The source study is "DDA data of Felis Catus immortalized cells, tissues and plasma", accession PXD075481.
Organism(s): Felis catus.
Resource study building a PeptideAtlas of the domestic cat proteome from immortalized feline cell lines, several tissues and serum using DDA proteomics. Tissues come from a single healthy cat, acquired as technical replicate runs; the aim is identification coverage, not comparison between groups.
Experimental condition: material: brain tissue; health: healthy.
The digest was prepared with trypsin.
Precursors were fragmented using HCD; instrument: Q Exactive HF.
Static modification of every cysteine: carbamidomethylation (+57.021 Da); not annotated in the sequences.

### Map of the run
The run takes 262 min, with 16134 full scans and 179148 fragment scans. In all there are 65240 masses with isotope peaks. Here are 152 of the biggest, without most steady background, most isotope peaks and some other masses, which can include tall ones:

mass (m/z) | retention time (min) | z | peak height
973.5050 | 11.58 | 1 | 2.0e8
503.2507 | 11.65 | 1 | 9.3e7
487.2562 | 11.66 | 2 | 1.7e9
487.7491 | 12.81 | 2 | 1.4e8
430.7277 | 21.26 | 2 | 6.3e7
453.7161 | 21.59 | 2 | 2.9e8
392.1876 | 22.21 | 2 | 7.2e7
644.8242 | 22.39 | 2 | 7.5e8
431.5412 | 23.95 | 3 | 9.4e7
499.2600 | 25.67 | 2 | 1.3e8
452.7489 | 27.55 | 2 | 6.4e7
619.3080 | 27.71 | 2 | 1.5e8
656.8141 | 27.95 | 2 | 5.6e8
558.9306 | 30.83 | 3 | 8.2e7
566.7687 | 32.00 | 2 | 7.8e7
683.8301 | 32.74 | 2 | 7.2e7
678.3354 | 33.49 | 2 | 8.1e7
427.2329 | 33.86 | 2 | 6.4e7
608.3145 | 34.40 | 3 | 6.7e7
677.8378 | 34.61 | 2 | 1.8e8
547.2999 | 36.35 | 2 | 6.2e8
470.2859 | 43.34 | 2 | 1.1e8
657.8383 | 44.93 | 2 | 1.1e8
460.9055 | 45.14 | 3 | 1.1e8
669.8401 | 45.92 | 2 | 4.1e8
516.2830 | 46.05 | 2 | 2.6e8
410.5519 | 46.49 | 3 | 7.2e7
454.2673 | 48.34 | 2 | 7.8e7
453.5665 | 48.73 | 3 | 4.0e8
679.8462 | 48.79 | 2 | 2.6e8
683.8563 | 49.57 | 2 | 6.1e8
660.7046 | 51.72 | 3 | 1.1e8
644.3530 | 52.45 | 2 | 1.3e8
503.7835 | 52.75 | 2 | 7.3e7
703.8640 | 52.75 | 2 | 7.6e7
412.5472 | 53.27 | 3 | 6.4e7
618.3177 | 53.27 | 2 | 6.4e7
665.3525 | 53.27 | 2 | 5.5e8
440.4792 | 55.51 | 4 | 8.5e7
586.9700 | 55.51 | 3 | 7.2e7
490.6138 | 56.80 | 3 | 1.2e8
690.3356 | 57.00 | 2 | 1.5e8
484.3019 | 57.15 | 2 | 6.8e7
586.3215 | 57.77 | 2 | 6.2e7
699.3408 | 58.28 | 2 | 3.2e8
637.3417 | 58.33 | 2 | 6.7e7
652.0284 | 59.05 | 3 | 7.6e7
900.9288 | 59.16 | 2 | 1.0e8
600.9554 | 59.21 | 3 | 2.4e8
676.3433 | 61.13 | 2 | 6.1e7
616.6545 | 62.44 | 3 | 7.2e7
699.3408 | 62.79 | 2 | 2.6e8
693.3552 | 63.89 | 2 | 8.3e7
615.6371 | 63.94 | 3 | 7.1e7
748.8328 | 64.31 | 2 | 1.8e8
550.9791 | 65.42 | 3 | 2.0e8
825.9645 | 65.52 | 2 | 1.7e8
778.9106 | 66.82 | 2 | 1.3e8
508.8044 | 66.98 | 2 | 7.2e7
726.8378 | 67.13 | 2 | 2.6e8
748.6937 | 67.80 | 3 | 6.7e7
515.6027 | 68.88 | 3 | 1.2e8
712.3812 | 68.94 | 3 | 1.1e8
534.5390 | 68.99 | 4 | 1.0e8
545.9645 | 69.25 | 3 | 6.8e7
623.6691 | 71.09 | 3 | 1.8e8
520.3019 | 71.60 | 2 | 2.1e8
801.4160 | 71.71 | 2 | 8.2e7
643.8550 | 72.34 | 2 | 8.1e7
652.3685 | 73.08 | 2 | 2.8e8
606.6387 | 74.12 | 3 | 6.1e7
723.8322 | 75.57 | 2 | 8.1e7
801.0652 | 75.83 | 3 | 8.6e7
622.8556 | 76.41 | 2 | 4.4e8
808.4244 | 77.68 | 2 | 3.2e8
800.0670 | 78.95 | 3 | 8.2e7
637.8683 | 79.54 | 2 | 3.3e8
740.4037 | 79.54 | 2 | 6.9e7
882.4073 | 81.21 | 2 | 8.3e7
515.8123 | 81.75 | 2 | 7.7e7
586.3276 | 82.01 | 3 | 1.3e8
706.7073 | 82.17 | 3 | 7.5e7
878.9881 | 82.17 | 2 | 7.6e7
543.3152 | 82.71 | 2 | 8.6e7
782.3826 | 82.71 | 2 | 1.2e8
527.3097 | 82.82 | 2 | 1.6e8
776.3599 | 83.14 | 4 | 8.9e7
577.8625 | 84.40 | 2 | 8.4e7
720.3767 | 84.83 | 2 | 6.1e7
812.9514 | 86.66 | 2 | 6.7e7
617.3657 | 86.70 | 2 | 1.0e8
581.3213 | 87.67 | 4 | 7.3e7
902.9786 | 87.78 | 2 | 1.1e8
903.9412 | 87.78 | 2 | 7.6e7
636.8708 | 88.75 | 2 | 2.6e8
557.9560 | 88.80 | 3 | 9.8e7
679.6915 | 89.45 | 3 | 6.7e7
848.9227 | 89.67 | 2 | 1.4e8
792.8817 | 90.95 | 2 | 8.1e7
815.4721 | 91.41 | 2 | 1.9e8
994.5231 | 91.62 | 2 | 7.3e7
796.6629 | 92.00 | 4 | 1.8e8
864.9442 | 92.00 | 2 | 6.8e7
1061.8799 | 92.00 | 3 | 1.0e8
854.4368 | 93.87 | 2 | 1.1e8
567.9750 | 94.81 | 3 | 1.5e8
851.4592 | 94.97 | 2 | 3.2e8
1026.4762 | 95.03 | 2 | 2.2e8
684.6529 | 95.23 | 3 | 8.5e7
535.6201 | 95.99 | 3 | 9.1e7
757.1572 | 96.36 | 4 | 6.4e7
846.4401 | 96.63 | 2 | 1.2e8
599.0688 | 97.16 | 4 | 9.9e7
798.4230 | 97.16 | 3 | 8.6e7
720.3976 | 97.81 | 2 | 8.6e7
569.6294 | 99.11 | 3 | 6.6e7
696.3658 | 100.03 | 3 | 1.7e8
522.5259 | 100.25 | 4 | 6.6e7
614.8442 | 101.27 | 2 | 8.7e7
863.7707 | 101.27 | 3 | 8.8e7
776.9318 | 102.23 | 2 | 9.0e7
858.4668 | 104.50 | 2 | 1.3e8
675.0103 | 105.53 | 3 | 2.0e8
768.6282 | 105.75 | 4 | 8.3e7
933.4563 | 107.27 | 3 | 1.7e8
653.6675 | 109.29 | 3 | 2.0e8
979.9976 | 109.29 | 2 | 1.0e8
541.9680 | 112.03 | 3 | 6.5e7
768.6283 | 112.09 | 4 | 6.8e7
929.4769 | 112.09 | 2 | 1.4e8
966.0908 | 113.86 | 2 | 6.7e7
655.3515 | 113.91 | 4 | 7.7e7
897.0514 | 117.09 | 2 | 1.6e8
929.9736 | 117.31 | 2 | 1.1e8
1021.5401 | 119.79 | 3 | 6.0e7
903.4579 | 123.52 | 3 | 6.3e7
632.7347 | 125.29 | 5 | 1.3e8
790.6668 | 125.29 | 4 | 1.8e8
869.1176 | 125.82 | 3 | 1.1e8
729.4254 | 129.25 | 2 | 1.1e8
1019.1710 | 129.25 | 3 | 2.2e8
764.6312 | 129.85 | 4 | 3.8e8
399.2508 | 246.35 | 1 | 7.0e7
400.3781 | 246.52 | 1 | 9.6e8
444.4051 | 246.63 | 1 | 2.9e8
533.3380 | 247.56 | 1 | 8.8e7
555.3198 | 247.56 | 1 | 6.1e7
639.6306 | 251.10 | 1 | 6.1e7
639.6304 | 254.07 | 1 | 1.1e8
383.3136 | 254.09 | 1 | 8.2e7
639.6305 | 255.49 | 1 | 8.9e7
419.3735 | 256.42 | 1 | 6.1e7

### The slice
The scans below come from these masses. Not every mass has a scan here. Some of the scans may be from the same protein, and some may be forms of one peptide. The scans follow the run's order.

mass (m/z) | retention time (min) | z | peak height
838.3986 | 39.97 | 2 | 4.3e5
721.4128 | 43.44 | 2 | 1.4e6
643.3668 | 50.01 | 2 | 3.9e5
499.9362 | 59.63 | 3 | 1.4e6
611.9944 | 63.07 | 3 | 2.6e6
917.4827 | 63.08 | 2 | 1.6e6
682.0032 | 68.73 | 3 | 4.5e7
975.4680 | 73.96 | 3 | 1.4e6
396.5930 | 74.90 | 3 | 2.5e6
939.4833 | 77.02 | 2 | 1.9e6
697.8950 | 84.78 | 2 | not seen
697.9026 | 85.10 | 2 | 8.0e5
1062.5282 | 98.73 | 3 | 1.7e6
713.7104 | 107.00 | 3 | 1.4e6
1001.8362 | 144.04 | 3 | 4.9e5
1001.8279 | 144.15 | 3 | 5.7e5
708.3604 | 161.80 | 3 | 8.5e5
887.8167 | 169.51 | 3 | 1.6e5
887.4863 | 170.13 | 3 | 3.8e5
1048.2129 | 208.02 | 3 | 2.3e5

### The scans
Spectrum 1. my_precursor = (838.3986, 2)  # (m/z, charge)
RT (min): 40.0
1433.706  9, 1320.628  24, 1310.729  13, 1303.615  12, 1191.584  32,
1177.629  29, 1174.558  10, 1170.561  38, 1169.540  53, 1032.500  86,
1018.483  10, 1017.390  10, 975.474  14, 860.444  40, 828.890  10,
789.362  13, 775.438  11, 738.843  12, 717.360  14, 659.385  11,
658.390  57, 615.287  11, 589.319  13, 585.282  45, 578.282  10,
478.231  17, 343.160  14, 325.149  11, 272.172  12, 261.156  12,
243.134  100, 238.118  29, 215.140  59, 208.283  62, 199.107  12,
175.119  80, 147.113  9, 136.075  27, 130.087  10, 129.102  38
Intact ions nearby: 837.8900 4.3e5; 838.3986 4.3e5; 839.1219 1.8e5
Peaks accounted for: none made
Sequences that fit: unidentified

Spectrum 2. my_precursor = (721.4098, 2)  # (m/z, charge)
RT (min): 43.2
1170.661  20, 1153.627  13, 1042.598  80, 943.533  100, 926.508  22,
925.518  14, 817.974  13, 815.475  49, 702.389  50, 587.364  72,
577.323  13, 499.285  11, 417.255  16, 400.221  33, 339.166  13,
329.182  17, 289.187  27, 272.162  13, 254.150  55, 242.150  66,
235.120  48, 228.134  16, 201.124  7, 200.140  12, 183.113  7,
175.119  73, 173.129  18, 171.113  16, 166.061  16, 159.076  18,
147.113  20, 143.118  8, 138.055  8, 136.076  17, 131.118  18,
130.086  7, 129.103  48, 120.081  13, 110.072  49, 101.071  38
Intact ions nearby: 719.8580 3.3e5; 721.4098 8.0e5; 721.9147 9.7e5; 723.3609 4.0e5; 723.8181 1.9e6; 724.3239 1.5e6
Peaks accounted for: {"175.119": "y1 +R", "417.255": "y3 +NK", "587.364": "y5 +AV", "702.389": "y6 +D", "815.475": "y7 +L", "943.533": "y8 +Q", "1042.598": "y9 +V", "1170.661": "y10 +Q", "159.076": "b2 +AS", "272.162": "b3 +L", "400.221": "b4 +Q", "499.285": "b5 +V", "926.508": "b9", "925.518": "y8-H2O", "1153.627": "y10-NH3", "577.323": "y10-NH3++", "254.150": "b3-H2O", "143.118": "internal-AV-CO", "171.113": "internal-AV", "173.129": "internal-SL-CO", "183.113": "internal-SL-H2O", "200.140": "internal-QV-CO", "201.124": "internal-SL", "228.134": "internal-QV", "242.150": "internal-LQ", "329.182": "internal-SLQ", "101.071": "Q immonium"}
Sequences that fit:
* ASLQVQLDAVNKR (prob. 99%)

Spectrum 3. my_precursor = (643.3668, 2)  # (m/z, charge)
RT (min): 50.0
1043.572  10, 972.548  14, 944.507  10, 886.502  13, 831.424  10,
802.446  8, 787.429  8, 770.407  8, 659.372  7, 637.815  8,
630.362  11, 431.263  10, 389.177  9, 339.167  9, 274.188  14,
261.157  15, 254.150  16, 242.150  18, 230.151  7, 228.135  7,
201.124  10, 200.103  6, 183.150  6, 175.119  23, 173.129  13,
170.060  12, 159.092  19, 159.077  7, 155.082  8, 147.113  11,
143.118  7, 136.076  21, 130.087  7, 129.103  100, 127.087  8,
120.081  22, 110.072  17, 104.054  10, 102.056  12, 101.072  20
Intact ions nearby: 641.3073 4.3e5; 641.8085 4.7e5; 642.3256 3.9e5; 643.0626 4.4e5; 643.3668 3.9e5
Compared with scan 2, the neutral mass is about 156.09 Da lighter. Recurring here: that scan's b2. Shifted by that mass: scan 2's y8 to 787.429 (y7 here), y9 to 886.502 (y8 here).
Peaks accounted for: {"147.113": "y1 +K", "261.157": "y2 +N", "431.263": "y4 +AV", "659.372": "y6 +LD", "787.429": "y7 +Q", "886.502": "y8 +V", "159.077": "b2 +AS", "129.103": "y1-H2O", "130.087": "y1-NH3", "770.407": "y7-NH3", "254.150": "b3-H2O", "101.072": "Q immonium"}
Sequences that fit:
* ASLQVQLDAVNK (prob. 99%)

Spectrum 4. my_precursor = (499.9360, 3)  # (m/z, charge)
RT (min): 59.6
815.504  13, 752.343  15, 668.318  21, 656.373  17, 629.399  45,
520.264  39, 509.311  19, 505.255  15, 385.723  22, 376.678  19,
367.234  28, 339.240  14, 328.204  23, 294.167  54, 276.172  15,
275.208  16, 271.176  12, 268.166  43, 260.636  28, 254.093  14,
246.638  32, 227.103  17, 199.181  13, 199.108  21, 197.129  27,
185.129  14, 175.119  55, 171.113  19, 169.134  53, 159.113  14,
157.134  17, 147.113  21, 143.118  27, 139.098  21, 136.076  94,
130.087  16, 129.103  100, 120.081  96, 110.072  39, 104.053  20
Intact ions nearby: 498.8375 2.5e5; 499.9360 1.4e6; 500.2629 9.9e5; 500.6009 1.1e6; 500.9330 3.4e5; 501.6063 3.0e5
Peaks accounted for: {"147.113": "y1 +K", "275.208": "y2 +K", "509.311": "y4 +SF", "656.373": "y5 +F", "197.129": "b2 +PV", "268.166": "b3 +A", "367.234": "b4 +V", "129.103": "y1-H2O", "130.087": "y1-NH3", "169.134": "a2", "339.240": "a4", "104.053": "M immonium", "120.081": "F immonium"}
Sequences that fit:
* PVAVMADSAFSFKK (prob. 99%)

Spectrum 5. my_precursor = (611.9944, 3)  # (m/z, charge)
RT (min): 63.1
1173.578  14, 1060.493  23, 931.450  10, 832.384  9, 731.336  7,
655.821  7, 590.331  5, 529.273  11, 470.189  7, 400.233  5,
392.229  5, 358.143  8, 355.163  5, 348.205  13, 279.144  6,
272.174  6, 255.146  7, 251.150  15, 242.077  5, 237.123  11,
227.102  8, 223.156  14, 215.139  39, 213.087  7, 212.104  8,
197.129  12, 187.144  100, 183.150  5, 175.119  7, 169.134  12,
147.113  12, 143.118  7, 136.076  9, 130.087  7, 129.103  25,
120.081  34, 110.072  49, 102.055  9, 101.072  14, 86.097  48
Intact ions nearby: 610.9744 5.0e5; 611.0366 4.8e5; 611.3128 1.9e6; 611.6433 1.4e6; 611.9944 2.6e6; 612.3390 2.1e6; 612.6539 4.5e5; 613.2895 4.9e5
Peaks accounted for: {"175.119": "y1 +R", "272.174": "y2 +P", "400.233": "y3 +Q", "529.273": "y4 +E", "731.336": "y6 +SD", "832.384": "y7 +T", "931.450": "y8 +V", "1060.493": "y9 +E", "1173.578": "y10 +I", "655.821": "y11++ +H", "215.139": "b2 +TL", "255.146": "y2-NH3", "197.129": "b2-H2O", "187.144": "a2", "223.156": "internal-IH-CO", "251.150": "internal-IH", "348.205": "internal-PIH", "355.163": "internal-EQP", "470.189": "internal-DEQP", "590.331": "internal-PIHIE", "86.097": "L/I immonium", "101.072": "Q immonium", "102.055": "E immonium", "110.072": "H immonium"}
Sequences that fit:
* TLVPIHIEVTSDEQPR (prob. 99%)

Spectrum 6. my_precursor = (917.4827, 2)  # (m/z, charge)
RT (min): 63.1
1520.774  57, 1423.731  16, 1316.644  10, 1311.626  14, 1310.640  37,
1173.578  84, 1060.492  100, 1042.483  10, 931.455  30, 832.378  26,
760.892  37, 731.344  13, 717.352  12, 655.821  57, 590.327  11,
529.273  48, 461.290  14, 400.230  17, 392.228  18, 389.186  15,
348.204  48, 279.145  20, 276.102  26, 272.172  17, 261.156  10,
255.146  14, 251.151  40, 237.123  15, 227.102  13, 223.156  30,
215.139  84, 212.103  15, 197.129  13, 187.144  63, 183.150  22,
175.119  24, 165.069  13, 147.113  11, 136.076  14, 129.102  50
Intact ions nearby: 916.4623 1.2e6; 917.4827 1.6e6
Same neutral mass as scan 5, at another charge and at about the same time. Recurring here: that scan's y2, y3, y4, y7, y8, y9, y10 and y11++.
Peaks accounted for: {"175.119": "y1 +R", "272.172": "y2 +P", "400.230": "y3 +Q", "529.273": "y4 +E", "832.378": "y7 +TSD", "931.455": "y8 +V", "1060.492": "y9 +E", "1173.578": "y10 +I", "1310.640": "y11 +H", "655.821": "y11++", "1423.731": "y12 +I", "1520.774": "y13 +P", "760.892": "y13++", "215.139": "b2 +TL", "255.146": "y2-NH3", "1042.483": "y9-H2O", "197.129": "b2-H2O", "187.144": "a2", "223.156": "internal-IH-CO", "251.151": "internal-IH", "348.204": "internal-PIH", "461.290": "internal-PIHI", "590.327": "internal-PIHIE"}
Sequences that fit:
* TLVPIHIEVTSDEQPR (prob. 99%)

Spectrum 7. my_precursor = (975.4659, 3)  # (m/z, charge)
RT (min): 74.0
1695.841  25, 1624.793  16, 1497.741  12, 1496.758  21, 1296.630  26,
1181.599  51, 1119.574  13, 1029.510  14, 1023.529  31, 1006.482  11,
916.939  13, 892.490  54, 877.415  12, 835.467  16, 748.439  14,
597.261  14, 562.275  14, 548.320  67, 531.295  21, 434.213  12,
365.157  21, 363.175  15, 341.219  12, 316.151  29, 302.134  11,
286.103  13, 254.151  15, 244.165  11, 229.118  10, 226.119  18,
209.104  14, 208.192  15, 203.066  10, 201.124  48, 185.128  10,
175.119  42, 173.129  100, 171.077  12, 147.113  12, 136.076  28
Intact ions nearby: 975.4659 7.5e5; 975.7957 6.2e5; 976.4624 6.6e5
Peaks accounted for: {"175.119": "y1 +R", "548.320": "y4 +PLY", "748.439": "y6 +SI", "835.467": "y7 +S", "892.490": "y8 +G", "1023.529": "y9 +M", "1181.599": "y11 +GT", "1296.630": "y12 +D", "1624.793": "y15 +QSL", "1695.841": "y16 +A", "1029.510": "y19++ +PQH", "201.124": "b2 +SL", "316.151": "b3 +D", "531.295": "y4-NH3", "173.129": "a2", "203.066": "internal-DS", "209.104": "internal-HA", "226.119": "internal-PQ", "229.118": "internal-LD", "302.134": "internal-TEA", "434.213": "internal-PQHA", "562.275": "internal-PQHAQ", "136.076": "Y immonium"}
Sequences that fit:
* SLDSTEAYPQHAQSLDGTMGSSIPLYR (prob. 99%)

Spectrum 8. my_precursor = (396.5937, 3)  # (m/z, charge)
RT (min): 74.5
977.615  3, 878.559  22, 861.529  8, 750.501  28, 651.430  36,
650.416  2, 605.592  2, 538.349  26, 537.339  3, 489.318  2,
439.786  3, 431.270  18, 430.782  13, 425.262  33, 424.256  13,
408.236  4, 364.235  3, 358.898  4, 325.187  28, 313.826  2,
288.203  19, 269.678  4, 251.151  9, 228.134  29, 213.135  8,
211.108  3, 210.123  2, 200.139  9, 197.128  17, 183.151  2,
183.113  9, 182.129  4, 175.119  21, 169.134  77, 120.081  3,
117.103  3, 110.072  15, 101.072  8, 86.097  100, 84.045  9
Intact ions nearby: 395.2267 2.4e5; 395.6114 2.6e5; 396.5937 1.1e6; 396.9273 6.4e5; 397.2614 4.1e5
Peaks accounted for: {"175.119": "y1 +R", "288.203": "y2 +L", "425.262": "y3 +H", "213.135": "y3++", "538.349": "y4 +L", "269.678": "y4++", "651.430": "y5 +L", "750.501": "y6 +V", "878.559": "y7 +Q", "439.786": "y7++", "977.615": "y8 +V", "489.318": "y8++", "358.898": "y9+++ +P", "537.339": "b5", "650.416": "b6 +L", "408.236": "y3-NH3", "861.529": "y7-NH3", "431.270": "y7-NH3++", "183.151": "a2", "169.134": "internal-PV-CO", "197.128": "internal-PV", "200.139": "internal-VQ-CO", "228.134": "internal-VQ", "251.151": "internal-LH", "325.187": "internal-PVQ", "364.235": "internal-LLH", "424.256": "internal-PVQV", "84.045": "Q-NH3 immonium", "86.097": "L/I immonium", "101.072": "Q immonium", "110.072": "H immonium"}
Sequences that fit:
* IPVQVLLHLR (prob. 99%)

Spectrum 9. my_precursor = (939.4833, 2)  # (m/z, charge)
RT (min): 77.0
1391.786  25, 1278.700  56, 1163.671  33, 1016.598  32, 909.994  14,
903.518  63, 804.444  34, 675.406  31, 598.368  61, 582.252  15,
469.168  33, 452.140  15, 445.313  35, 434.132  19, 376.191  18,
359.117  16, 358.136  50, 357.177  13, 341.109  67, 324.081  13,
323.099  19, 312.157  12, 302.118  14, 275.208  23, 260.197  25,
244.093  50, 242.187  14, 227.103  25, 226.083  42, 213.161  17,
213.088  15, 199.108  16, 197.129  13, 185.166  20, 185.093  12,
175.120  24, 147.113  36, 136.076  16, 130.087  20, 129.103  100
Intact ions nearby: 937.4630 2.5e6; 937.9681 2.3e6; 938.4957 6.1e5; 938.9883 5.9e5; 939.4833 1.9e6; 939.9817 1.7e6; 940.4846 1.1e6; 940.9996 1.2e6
Peaks accounted for: {"147.113": "y1 +K", "275.208": "y2 +K", "445.313": "y4 +GL", "675.406": "y6 +TE", "804.444": "y7 +E", "903.518": "y8 +V", "1016.598": "y9 +I", "1163.671": "y10 +F", "1278.700": "y11 +D", "1391.786": "y12 +L", "244.093": "b2 +EN", "359.117": "b3 +D", "129.103": "y1-H2O", "130.087": "y1-NH3", "226.083": "b2-H2O", "341.109": "b3-H2O", "469.168": "b4-H2O", "582.252": "b5-H2O", "185.166": "internal-IV-CO", "213.161": "internal-IV", "242.187": "internal-LK", "357.177": "internal-DQL", "358.136": "internal-NDQ", "376.191": "internal-LDF"}
Sequences that fit:
* ENDQLDFIVETEGLKK (prob. 99%)

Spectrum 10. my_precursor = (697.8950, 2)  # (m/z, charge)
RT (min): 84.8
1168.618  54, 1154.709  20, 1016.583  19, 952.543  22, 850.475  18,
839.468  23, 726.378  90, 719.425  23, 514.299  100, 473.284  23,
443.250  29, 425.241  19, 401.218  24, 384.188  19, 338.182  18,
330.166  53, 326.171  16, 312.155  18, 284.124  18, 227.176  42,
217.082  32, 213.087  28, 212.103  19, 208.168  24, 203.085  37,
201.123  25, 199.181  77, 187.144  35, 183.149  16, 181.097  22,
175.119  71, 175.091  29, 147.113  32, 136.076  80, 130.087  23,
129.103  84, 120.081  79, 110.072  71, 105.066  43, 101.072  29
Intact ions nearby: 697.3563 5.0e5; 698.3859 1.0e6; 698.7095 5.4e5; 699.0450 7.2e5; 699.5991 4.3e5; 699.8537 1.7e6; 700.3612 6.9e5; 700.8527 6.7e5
Peaks accounted for: {"175.119": "y1 +R", "401.218": "y3 +PE", "514.299": "y4 +I", "726.378": "y6 +PD", "839.468": "y7 +L", "952.543": "y8 +L", "1168.618": "y10 +SE", "227.176": "b2 +LI", "443.250": "b4 +SE", "384.188": "y3-NH3", "425.241": "b4-H2O", "199.181": "a2", "312.155": "internal-ISE-H2O", "326.171": "internal-LPD", "330.166": "internal-ISE"}
Sequences that fit:
* LISELLPDIPER (prob. 99%)

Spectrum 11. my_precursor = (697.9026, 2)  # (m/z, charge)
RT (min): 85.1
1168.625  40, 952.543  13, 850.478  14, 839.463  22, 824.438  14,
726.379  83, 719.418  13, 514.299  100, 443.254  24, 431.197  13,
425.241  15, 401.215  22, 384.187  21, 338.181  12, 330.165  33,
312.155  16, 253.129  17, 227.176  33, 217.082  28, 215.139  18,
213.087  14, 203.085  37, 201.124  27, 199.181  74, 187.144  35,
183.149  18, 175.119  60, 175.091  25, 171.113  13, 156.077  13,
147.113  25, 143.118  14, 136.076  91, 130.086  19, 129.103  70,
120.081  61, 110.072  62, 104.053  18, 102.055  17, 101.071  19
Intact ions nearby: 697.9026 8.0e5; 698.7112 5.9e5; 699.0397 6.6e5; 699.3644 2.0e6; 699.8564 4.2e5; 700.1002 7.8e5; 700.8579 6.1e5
The same precursor as scan 10 and at about the same time. The peaks in common include that scan's b4, y1, y3, y4, y6, y7, y8 and y10.
Peaks accounted for: {"175.119": "y1 +R", "401.215": "y3 +PE", "514.299": "y4 +I", "726.379": "y6 +PD", "839.463": "y7 +L", "952.543": "y8 +L", "1168.625": "y10 +SE", "227.176": "b2 +LI", "443.254": "b4 +SE", "384.187": "y3-NH3", "425.241": "b4-H2O", "199.181": "a2", "201.124": "internal-IS", "213.087": "internal-PD", "217.082": "internal-SE", "312.155": "internal-ISE-H2O", "330.165": "internal-ISE", "102.055": "E immonium"}
Sequences that fit:
* LISELLPDIPER (prob. 99%)

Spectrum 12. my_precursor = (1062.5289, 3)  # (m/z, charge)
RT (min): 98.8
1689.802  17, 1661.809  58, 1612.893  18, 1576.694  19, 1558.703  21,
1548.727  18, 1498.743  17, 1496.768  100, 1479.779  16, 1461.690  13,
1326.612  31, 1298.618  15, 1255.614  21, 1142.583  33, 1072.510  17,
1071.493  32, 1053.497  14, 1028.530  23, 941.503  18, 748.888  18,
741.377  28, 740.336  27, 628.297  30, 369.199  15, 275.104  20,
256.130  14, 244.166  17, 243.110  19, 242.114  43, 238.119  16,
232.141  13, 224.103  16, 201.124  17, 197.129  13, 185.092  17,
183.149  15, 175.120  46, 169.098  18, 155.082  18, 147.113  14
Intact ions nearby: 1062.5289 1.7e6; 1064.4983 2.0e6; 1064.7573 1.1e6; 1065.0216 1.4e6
Peaks accounted for: {"175.120": "y1 +R", "232.141": "y2 +G", "369.199": "y3 +H", "628.297": "y5 +MQ", "741.377": "y6 +I", "941.503": "y8 +SI", "1028.530": "y9 +S", "1142.583": "y10 +N", "1496.768": "y14", "748.888": "y14++", "740.336": "b5", "1071.493": "b8 +PFS", "1326.612": "b11 +PSA", "1576.694": "b13 +YS", "1689.802": "b14 +L", "275.104": "b2-H2O", "1053.497": "b8-H2O", "1558.703": "b13-H2O", "1298.618": "a11", "1661.809": "a14", "155.082": "internal-PG", "185.092": "internal-SP", "201.124": "internal-SL", "224.103": "internal-PGS-H2O", "238.119": "internal-PSA-H2O", "242.114": "internal-PGS", "256.130": "internal-PSA"}
Sequences that fit:
* [+42.0106]-SYYQRPFSPSAYSLPGSLNSSIIMQHGR (prob. 90%)

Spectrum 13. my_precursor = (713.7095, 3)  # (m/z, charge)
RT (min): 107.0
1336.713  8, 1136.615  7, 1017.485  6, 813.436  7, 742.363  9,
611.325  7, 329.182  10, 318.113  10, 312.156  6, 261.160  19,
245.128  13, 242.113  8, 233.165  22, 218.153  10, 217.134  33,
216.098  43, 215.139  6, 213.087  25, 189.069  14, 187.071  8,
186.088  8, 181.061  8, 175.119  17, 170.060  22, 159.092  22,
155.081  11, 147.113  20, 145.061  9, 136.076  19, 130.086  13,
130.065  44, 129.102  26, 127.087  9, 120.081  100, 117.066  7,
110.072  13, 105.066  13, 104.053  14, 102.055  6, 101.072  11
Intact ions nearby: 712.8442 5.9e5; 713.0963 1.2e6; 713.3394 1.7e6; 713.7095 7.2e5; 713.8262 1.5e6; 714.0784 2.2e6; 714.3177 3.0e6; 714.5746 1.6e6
Peaks accounted for: {"147.113": "y1 +K", "218.153": "y2 +A", "1136.615": "y9", "1336.713": "y11 +SL", "216.098": "b2 +SQ", "329.182": "b3 +L", "129.102": "y1-H2O", "130.086": "y1-NH3", "312.156": "b3-NH3", "101.072": "Q immonium", "102.055": "E immonium", "120.081": "F immonium", "136.076": "Y immonium"}
Sequences that fit:
* SQLYPDVSLEEFRPFLAK (prob. 90%)

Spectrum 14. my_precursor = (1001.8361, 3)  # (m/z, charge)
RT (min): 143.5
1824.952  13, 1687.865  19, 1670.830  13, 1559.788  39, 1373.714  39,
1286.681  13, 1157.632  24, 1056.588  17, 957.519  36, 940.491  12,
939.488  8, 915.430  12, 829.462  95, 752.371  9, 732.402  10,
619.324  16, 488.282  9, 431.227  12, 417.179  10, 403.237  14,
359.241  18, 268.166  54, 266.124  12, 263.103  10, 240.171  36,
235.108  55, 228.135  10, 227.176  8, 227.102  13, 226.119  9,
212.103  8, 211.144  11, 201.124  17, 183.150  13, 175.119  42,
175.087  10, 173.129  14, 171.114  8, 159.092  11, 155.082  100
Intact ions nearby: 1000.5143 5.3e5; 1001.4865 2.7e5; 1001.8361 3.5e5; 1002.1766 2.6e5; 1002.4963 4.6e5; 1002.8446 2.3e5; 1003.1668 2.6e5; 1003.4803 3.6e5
Peaks accounted for: {"175.119": "y1 +R", "359.241": "y3 +AL", "488.282": "y4 +E", "619.324": "y5 +M", "732.402": "y6 +I", "829.462": "y7 +P", "957.519": "y8 +Q", "1056.588": "y9 +V", "1157.632": "y10 +T", "1286.681": "y11 +E", "1373.714": "y12 +S", "1559.788": "y13 +W", "1687.865": "y14 +Q", "263.103": "b2 +DF", "417.179": "b4 +PG", "940.491": "y8-NH3", "1670.830": "y14-NH3", "235.108": "a2", "155.082": "internal-PG", "171.114": "internal-GI", "173.129": "internal-TV-CO", "183.150": "internal-PI-CO", "201.124": "internal-TV", "211.144": "internal-PI", "226.119": "internal-QP", "228.135": "internal-IN", "266.124": "internal-HQ", "268.166": "internal-PGI", "431.227": "internal-PGIY", "159.092": "W immonium"}
Sequences that fit:
* DFPGIYSTINAHQWSETVQPIMEALR (prob. 99%)

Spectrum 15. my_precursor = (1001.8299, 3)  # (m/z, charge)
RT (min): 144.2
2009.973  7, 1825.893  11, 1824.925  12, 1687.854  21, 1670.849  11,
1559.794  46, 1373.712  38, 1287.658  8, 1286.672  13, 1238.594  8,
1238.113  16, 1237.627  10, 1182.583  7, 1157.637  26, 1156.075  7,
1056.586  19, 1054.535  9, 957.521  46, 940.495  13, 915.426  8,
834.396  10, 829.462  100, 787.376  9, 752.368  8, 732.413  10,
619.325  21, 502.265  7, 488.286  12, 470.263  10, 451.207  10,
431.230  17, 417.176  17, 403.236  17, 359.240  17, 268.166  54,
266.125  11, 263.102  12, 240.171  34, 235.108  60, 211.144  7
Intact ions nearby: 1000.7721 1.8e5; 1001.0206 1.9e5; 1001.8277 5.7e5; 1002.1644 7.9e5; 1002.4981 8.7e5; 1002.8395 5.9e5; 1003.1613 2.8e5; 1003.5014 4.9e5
Same precursor as scan 14. The peaks in common include scan 14's y7, y8, y9, y10, y11, y12, y13 and y14.
Peaks accounted for: {"359.240": "y3 +ALR", "488.286": "y4 +E", "619.325": "y5 +M", "732.413": "y6 +I", "829.462": "y7 +P", "957.521": "y8 +Q", "1056.586": "y9 +V", "1157.637": "y10 +T", "1286.672": "y11 +E", "1373.712": "y12 +S", "1559.794": "y13 +W", "1687.854": "y14 +Q", "1824.925": "y15 +H", "2009.973": "y17 +NA", "1156.075": "y20++ +STI", "1237.627": "y21++ +Y", "263.102": "b2 +DF", "417.176": "b4 +PG", "940.495": "y8-NH3", "470.263": "y8-H2O++", "1670.849": "y14-NH3", "915.426": "b16-NH3++", "235.108": "a2", "211.144": "internal-PI", "266.125": "internal-HQ", "268.166": "internal-PGI", "431.230": "internal-PGIY", "451.207": "internal-NAHQ"}
Sequences that fit:
* DFPGIYSTINAHQWSETVQPIMEALR (prob. 99%)

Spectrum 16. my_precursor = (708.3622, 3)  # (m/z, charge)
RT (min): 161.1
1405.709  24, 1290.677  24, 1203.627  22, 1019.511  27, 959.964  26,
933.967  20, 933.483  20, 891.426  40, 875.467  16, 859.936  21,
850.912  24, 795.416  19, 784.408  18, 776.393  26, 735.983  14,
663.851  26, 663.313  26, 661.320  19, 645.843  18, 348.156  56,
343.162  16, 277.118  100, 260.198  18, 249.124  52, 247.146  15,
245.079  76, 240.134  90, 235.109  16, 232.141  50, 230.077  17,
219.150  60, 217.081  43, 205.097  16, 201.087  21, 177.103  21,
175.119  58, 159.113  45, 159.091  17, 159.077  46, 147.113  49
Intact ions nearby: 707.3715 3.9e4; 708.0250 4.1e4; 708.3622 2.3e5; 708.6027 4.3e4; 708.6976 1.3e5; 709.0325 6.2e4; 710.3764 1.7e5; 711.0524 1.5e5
Peaks accounted for: {"147.113": "y1 +K", "260.198": "y2 +I", "663.313": "y5 +CDQ", "776.393": "y6 +I", "891.426": "y7 +D", "1019.511": "y8 +K", "1203.627": "y10 +AL", "1290.677": "y11 +S", "645.843": "y11++", "1405.709": "y12 +D", "795.416": "y14++ +AL", "859.936": "y15++ +E", "933.483": "y16++ +F", "159.077": "b2 +AS", "240.134": "b3-H2O", "348.156": "internal-FEA"}
Sequences that fit:
* ASVFEALDSALKDICDQIK (prob. 99%)

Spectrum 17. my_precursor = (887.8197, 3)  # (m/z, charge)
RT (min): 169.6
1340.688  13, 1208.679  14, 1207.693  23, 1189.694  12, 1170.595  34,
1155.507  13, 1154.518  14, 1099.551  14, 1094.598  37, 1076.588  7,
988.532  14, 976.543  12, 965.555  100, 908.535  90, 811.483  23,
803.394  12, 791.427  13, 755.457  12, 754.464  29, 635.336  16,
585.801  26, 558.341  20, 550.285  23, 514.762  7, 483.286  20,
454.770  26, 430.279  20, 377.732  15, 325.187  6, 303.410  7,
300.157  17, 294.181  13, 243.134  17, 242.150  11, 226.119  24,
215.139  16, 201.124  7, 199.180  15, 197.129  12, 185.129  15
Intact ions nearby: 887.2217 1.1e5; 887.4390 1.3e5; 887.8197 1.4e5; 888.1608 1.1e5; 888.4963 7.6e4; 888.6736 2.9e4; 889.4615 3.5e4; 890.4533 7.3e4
Peaks accounted for: {"430.279": "y4", "558.341": "y5 +Q", "754.464": "y7 +PV", "377.732": "y7++", "811.483": "y8 +G", "908.535": "y9 +P", "454.770": "y9++", "965.555": "y10 +G", "483.286": "y10++", "1094.598": "y11 +E", "1207.693": "y12 +L", "1099.551": "b12", "1170.595": "b13 +A", "1340.688": "b15 +VA", "1076.588": "y11-H2O", "185.129": "internal-AI", "197.129": "internal-PV", "215.139": "internal-LE-CO", "242.150": "internal-LQ", "243.134": "internal-LE", "300.157": "internal-LEG", "325.187": "internal-PVQ"}
Sequences that fit:
* GMGSGLLQNLGAAVAILEGPGPVQGVVR with an M+1 precursor (prob. 90%)

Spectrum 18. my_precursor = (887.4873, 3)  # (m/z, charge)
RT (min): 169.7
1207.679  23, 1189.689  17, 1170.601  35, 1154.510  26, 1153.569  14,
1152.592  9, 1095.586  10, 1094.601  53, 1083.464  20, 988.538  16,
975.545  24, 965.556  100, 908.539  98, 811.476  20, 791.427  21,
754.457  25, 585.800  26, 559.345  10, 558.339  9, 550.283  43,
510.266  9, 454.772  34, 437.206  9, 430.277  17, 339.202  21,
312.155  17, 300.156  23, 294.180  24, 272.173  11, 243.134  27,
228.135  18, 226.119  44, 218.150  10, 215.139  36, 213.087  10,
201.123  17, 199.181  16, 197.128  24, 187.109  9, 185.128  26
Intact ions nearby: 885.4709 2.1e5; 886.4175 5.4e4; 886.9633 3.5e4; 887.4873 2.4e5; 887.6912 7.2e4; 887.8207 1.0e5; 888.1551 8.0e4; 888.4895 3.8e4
Peaks accounted for: {"430.277": "y4", "558.339": "y5 +Q", "754.457": "y7 +PV", "811.476": "y8 +G", "908.539": "y9 +P", "454.772": "y9++", "965.556": "y10 +G", "1094.601": "y11 +E", "1207.679": "y12 +L", "1170.601": "b13", "1189.689": "y12-H2O", "1152.592": "b13-H2O", "1153.569": "b13-NH3", "185.128": "internal-AI", "197.128": "internal-PV", "215.139": "internal-LE-CO", "228.135": "internal-NL", "243.134": "internal-LE", "300.156": "internal-LEG"}
Sequences that fit:
* GMGSGLLQNLGAAVAILEGPGPVQGVVR (prob. 90%)

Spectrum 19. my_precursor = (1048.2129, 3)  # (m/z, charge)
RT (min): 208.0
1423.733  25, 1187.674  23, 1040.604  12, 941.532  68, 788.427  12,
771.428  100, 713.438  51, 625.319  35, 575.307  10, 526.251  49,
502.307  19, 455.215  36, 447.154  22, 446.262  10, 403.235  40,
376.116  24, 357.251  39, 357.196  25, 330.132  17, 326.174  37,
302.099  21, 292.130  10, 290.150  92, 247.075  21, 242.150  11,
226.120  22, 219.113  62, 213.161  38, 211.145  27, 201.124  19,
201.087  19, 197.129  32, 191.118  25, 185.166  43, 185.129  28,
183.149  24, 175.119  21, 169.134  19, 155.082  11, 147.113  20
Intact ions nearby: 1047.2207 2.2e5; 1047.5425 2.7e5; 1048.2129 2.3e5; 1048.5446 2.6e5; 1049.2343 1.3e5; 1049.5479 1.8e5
Peaks accounted for: {"147.113": "y1 +K", "446.262": "y4 +EAV", "575.307": "y5 +E", "771.428": "y7 +PV", "941.532": "y9 +GL", "1040.604": "y10 +V", "1187.674": "y11 +F", "219.113": "b2 +AF", "290.150": "b3 +A", "403.235": "b4 +L", "502.307": "b5 +V", "788.427": "b8 +SQA", "191.118": "a2", "169.134": "internal-PV-CO", "183.149": "internal-LP-CO", "185.129": "internal-AL", "185.166": "internal-LV-CO", "197.129": "internal-PV", "201.087": "internal-EA", "201.124": "internal-SI", "211.145": "internal-LP", "213.161": "internal-LV", "302.099": "internal-ADD", "326.174": "internal-PVE", "330.132": "internal-EEA", "455.215": "internal-PVEE", "526.251": "internal-PVEEA", "625.319": "internal-PVEEAV"}
Sequences that fit:
* AFALVSQAYTSIIADDFAAFVGLPVEEAVK (prob. 90%)

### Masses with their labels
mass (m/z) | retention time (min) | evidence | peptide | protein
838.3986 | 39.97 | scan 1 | unknown | -
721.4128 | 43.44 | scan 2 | ASLQVQLDAVNKR | TRIM2
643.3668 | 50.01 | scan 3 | ASLQVQLDAVNK | TRIM2
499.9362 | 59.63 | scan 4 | PVAVMADSAFSFKK | COP9 signalosome complex subunit 8 (A0ABI7WWX5)
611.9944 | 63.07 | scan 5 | TLVPIHIEVTSDEQPR | SORBS2
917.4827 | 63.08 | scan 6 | TLVPIHIEVTSDEQPR | SORBS2
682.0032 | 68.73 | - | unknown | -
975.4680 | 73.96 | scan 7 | SLDSTEAYPQHAQSLDGTMGSSIPLYR | SORBS2
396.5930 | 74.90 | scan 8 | IPVQVLLHLR | GNL1
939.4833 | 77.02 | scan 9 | ENDQLDFIVETEGLKK | TRIM2
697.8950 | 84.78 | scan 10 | LISELLPDIPER | SORBS2
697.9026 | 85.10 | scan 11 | LISELLPDIPER | SORBS2
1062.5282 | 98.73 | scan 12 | [+42.0106]-SYYQRPFSPSAYSLPGSLNSSIIMQHGR | SORBS2
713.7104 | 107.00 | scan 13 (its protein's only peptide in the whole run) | SQLYPDVSLEEFRPFLAK | COMMD1 (rests on one peptide)
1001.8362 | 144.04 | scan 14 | DFPGIYSTINAHQWSETVQPIMEALR | COP9 signalosome complex subunit 8 (A0ABI7WWX5)
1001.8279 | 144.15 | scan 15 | DFPGIYSTINAHQWSETVQPIMEALR | COP9 signalosome complex subunit 8 (A0ABI7WWX5)
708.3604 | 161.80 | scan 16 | ASVFEALDSALKDICDQIK | SORBS2
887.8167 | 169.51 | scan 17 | GMGSGLLQNLGAAVAILEGPGPVQGVVR with an M+1 precursor | CCS
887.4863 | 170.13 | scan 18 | GMGSGLLQNLGAAVAILEGPGPVQGVVR | CCS
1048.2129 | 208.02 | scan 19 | AFALVSQAYTSIIADDFAAFVGLPVEEAVK | COP9 signalosome complex subunit 8 (A0ABI7WWX5)

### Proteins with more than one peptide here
- Scans 2, 3 and 9: 3 peptides of Tripartite motif-containing protein 2 (TRIM2, A0ABI7ZAH0). These scans cover residues 163-175 and 295-310 of its 902 residues.
- Scans 4, 14, 15 and 19: 3 peptides of COP9 signalosome complex subunit 8 (A0ABI7WWX5). These scans cover residues 204-217, 287-312 and 319-348 of its 411 residues.
- Scans 5, 6, 7, 10, 11, 12 and 16: 5 peptides of Sorbin and SH3 domain containing 2 (SORBS2, A0ABI7X4B2). These scans cover residues 305-359, 976-991, 1126-1144 and 1161-1172 of its 1504 residues.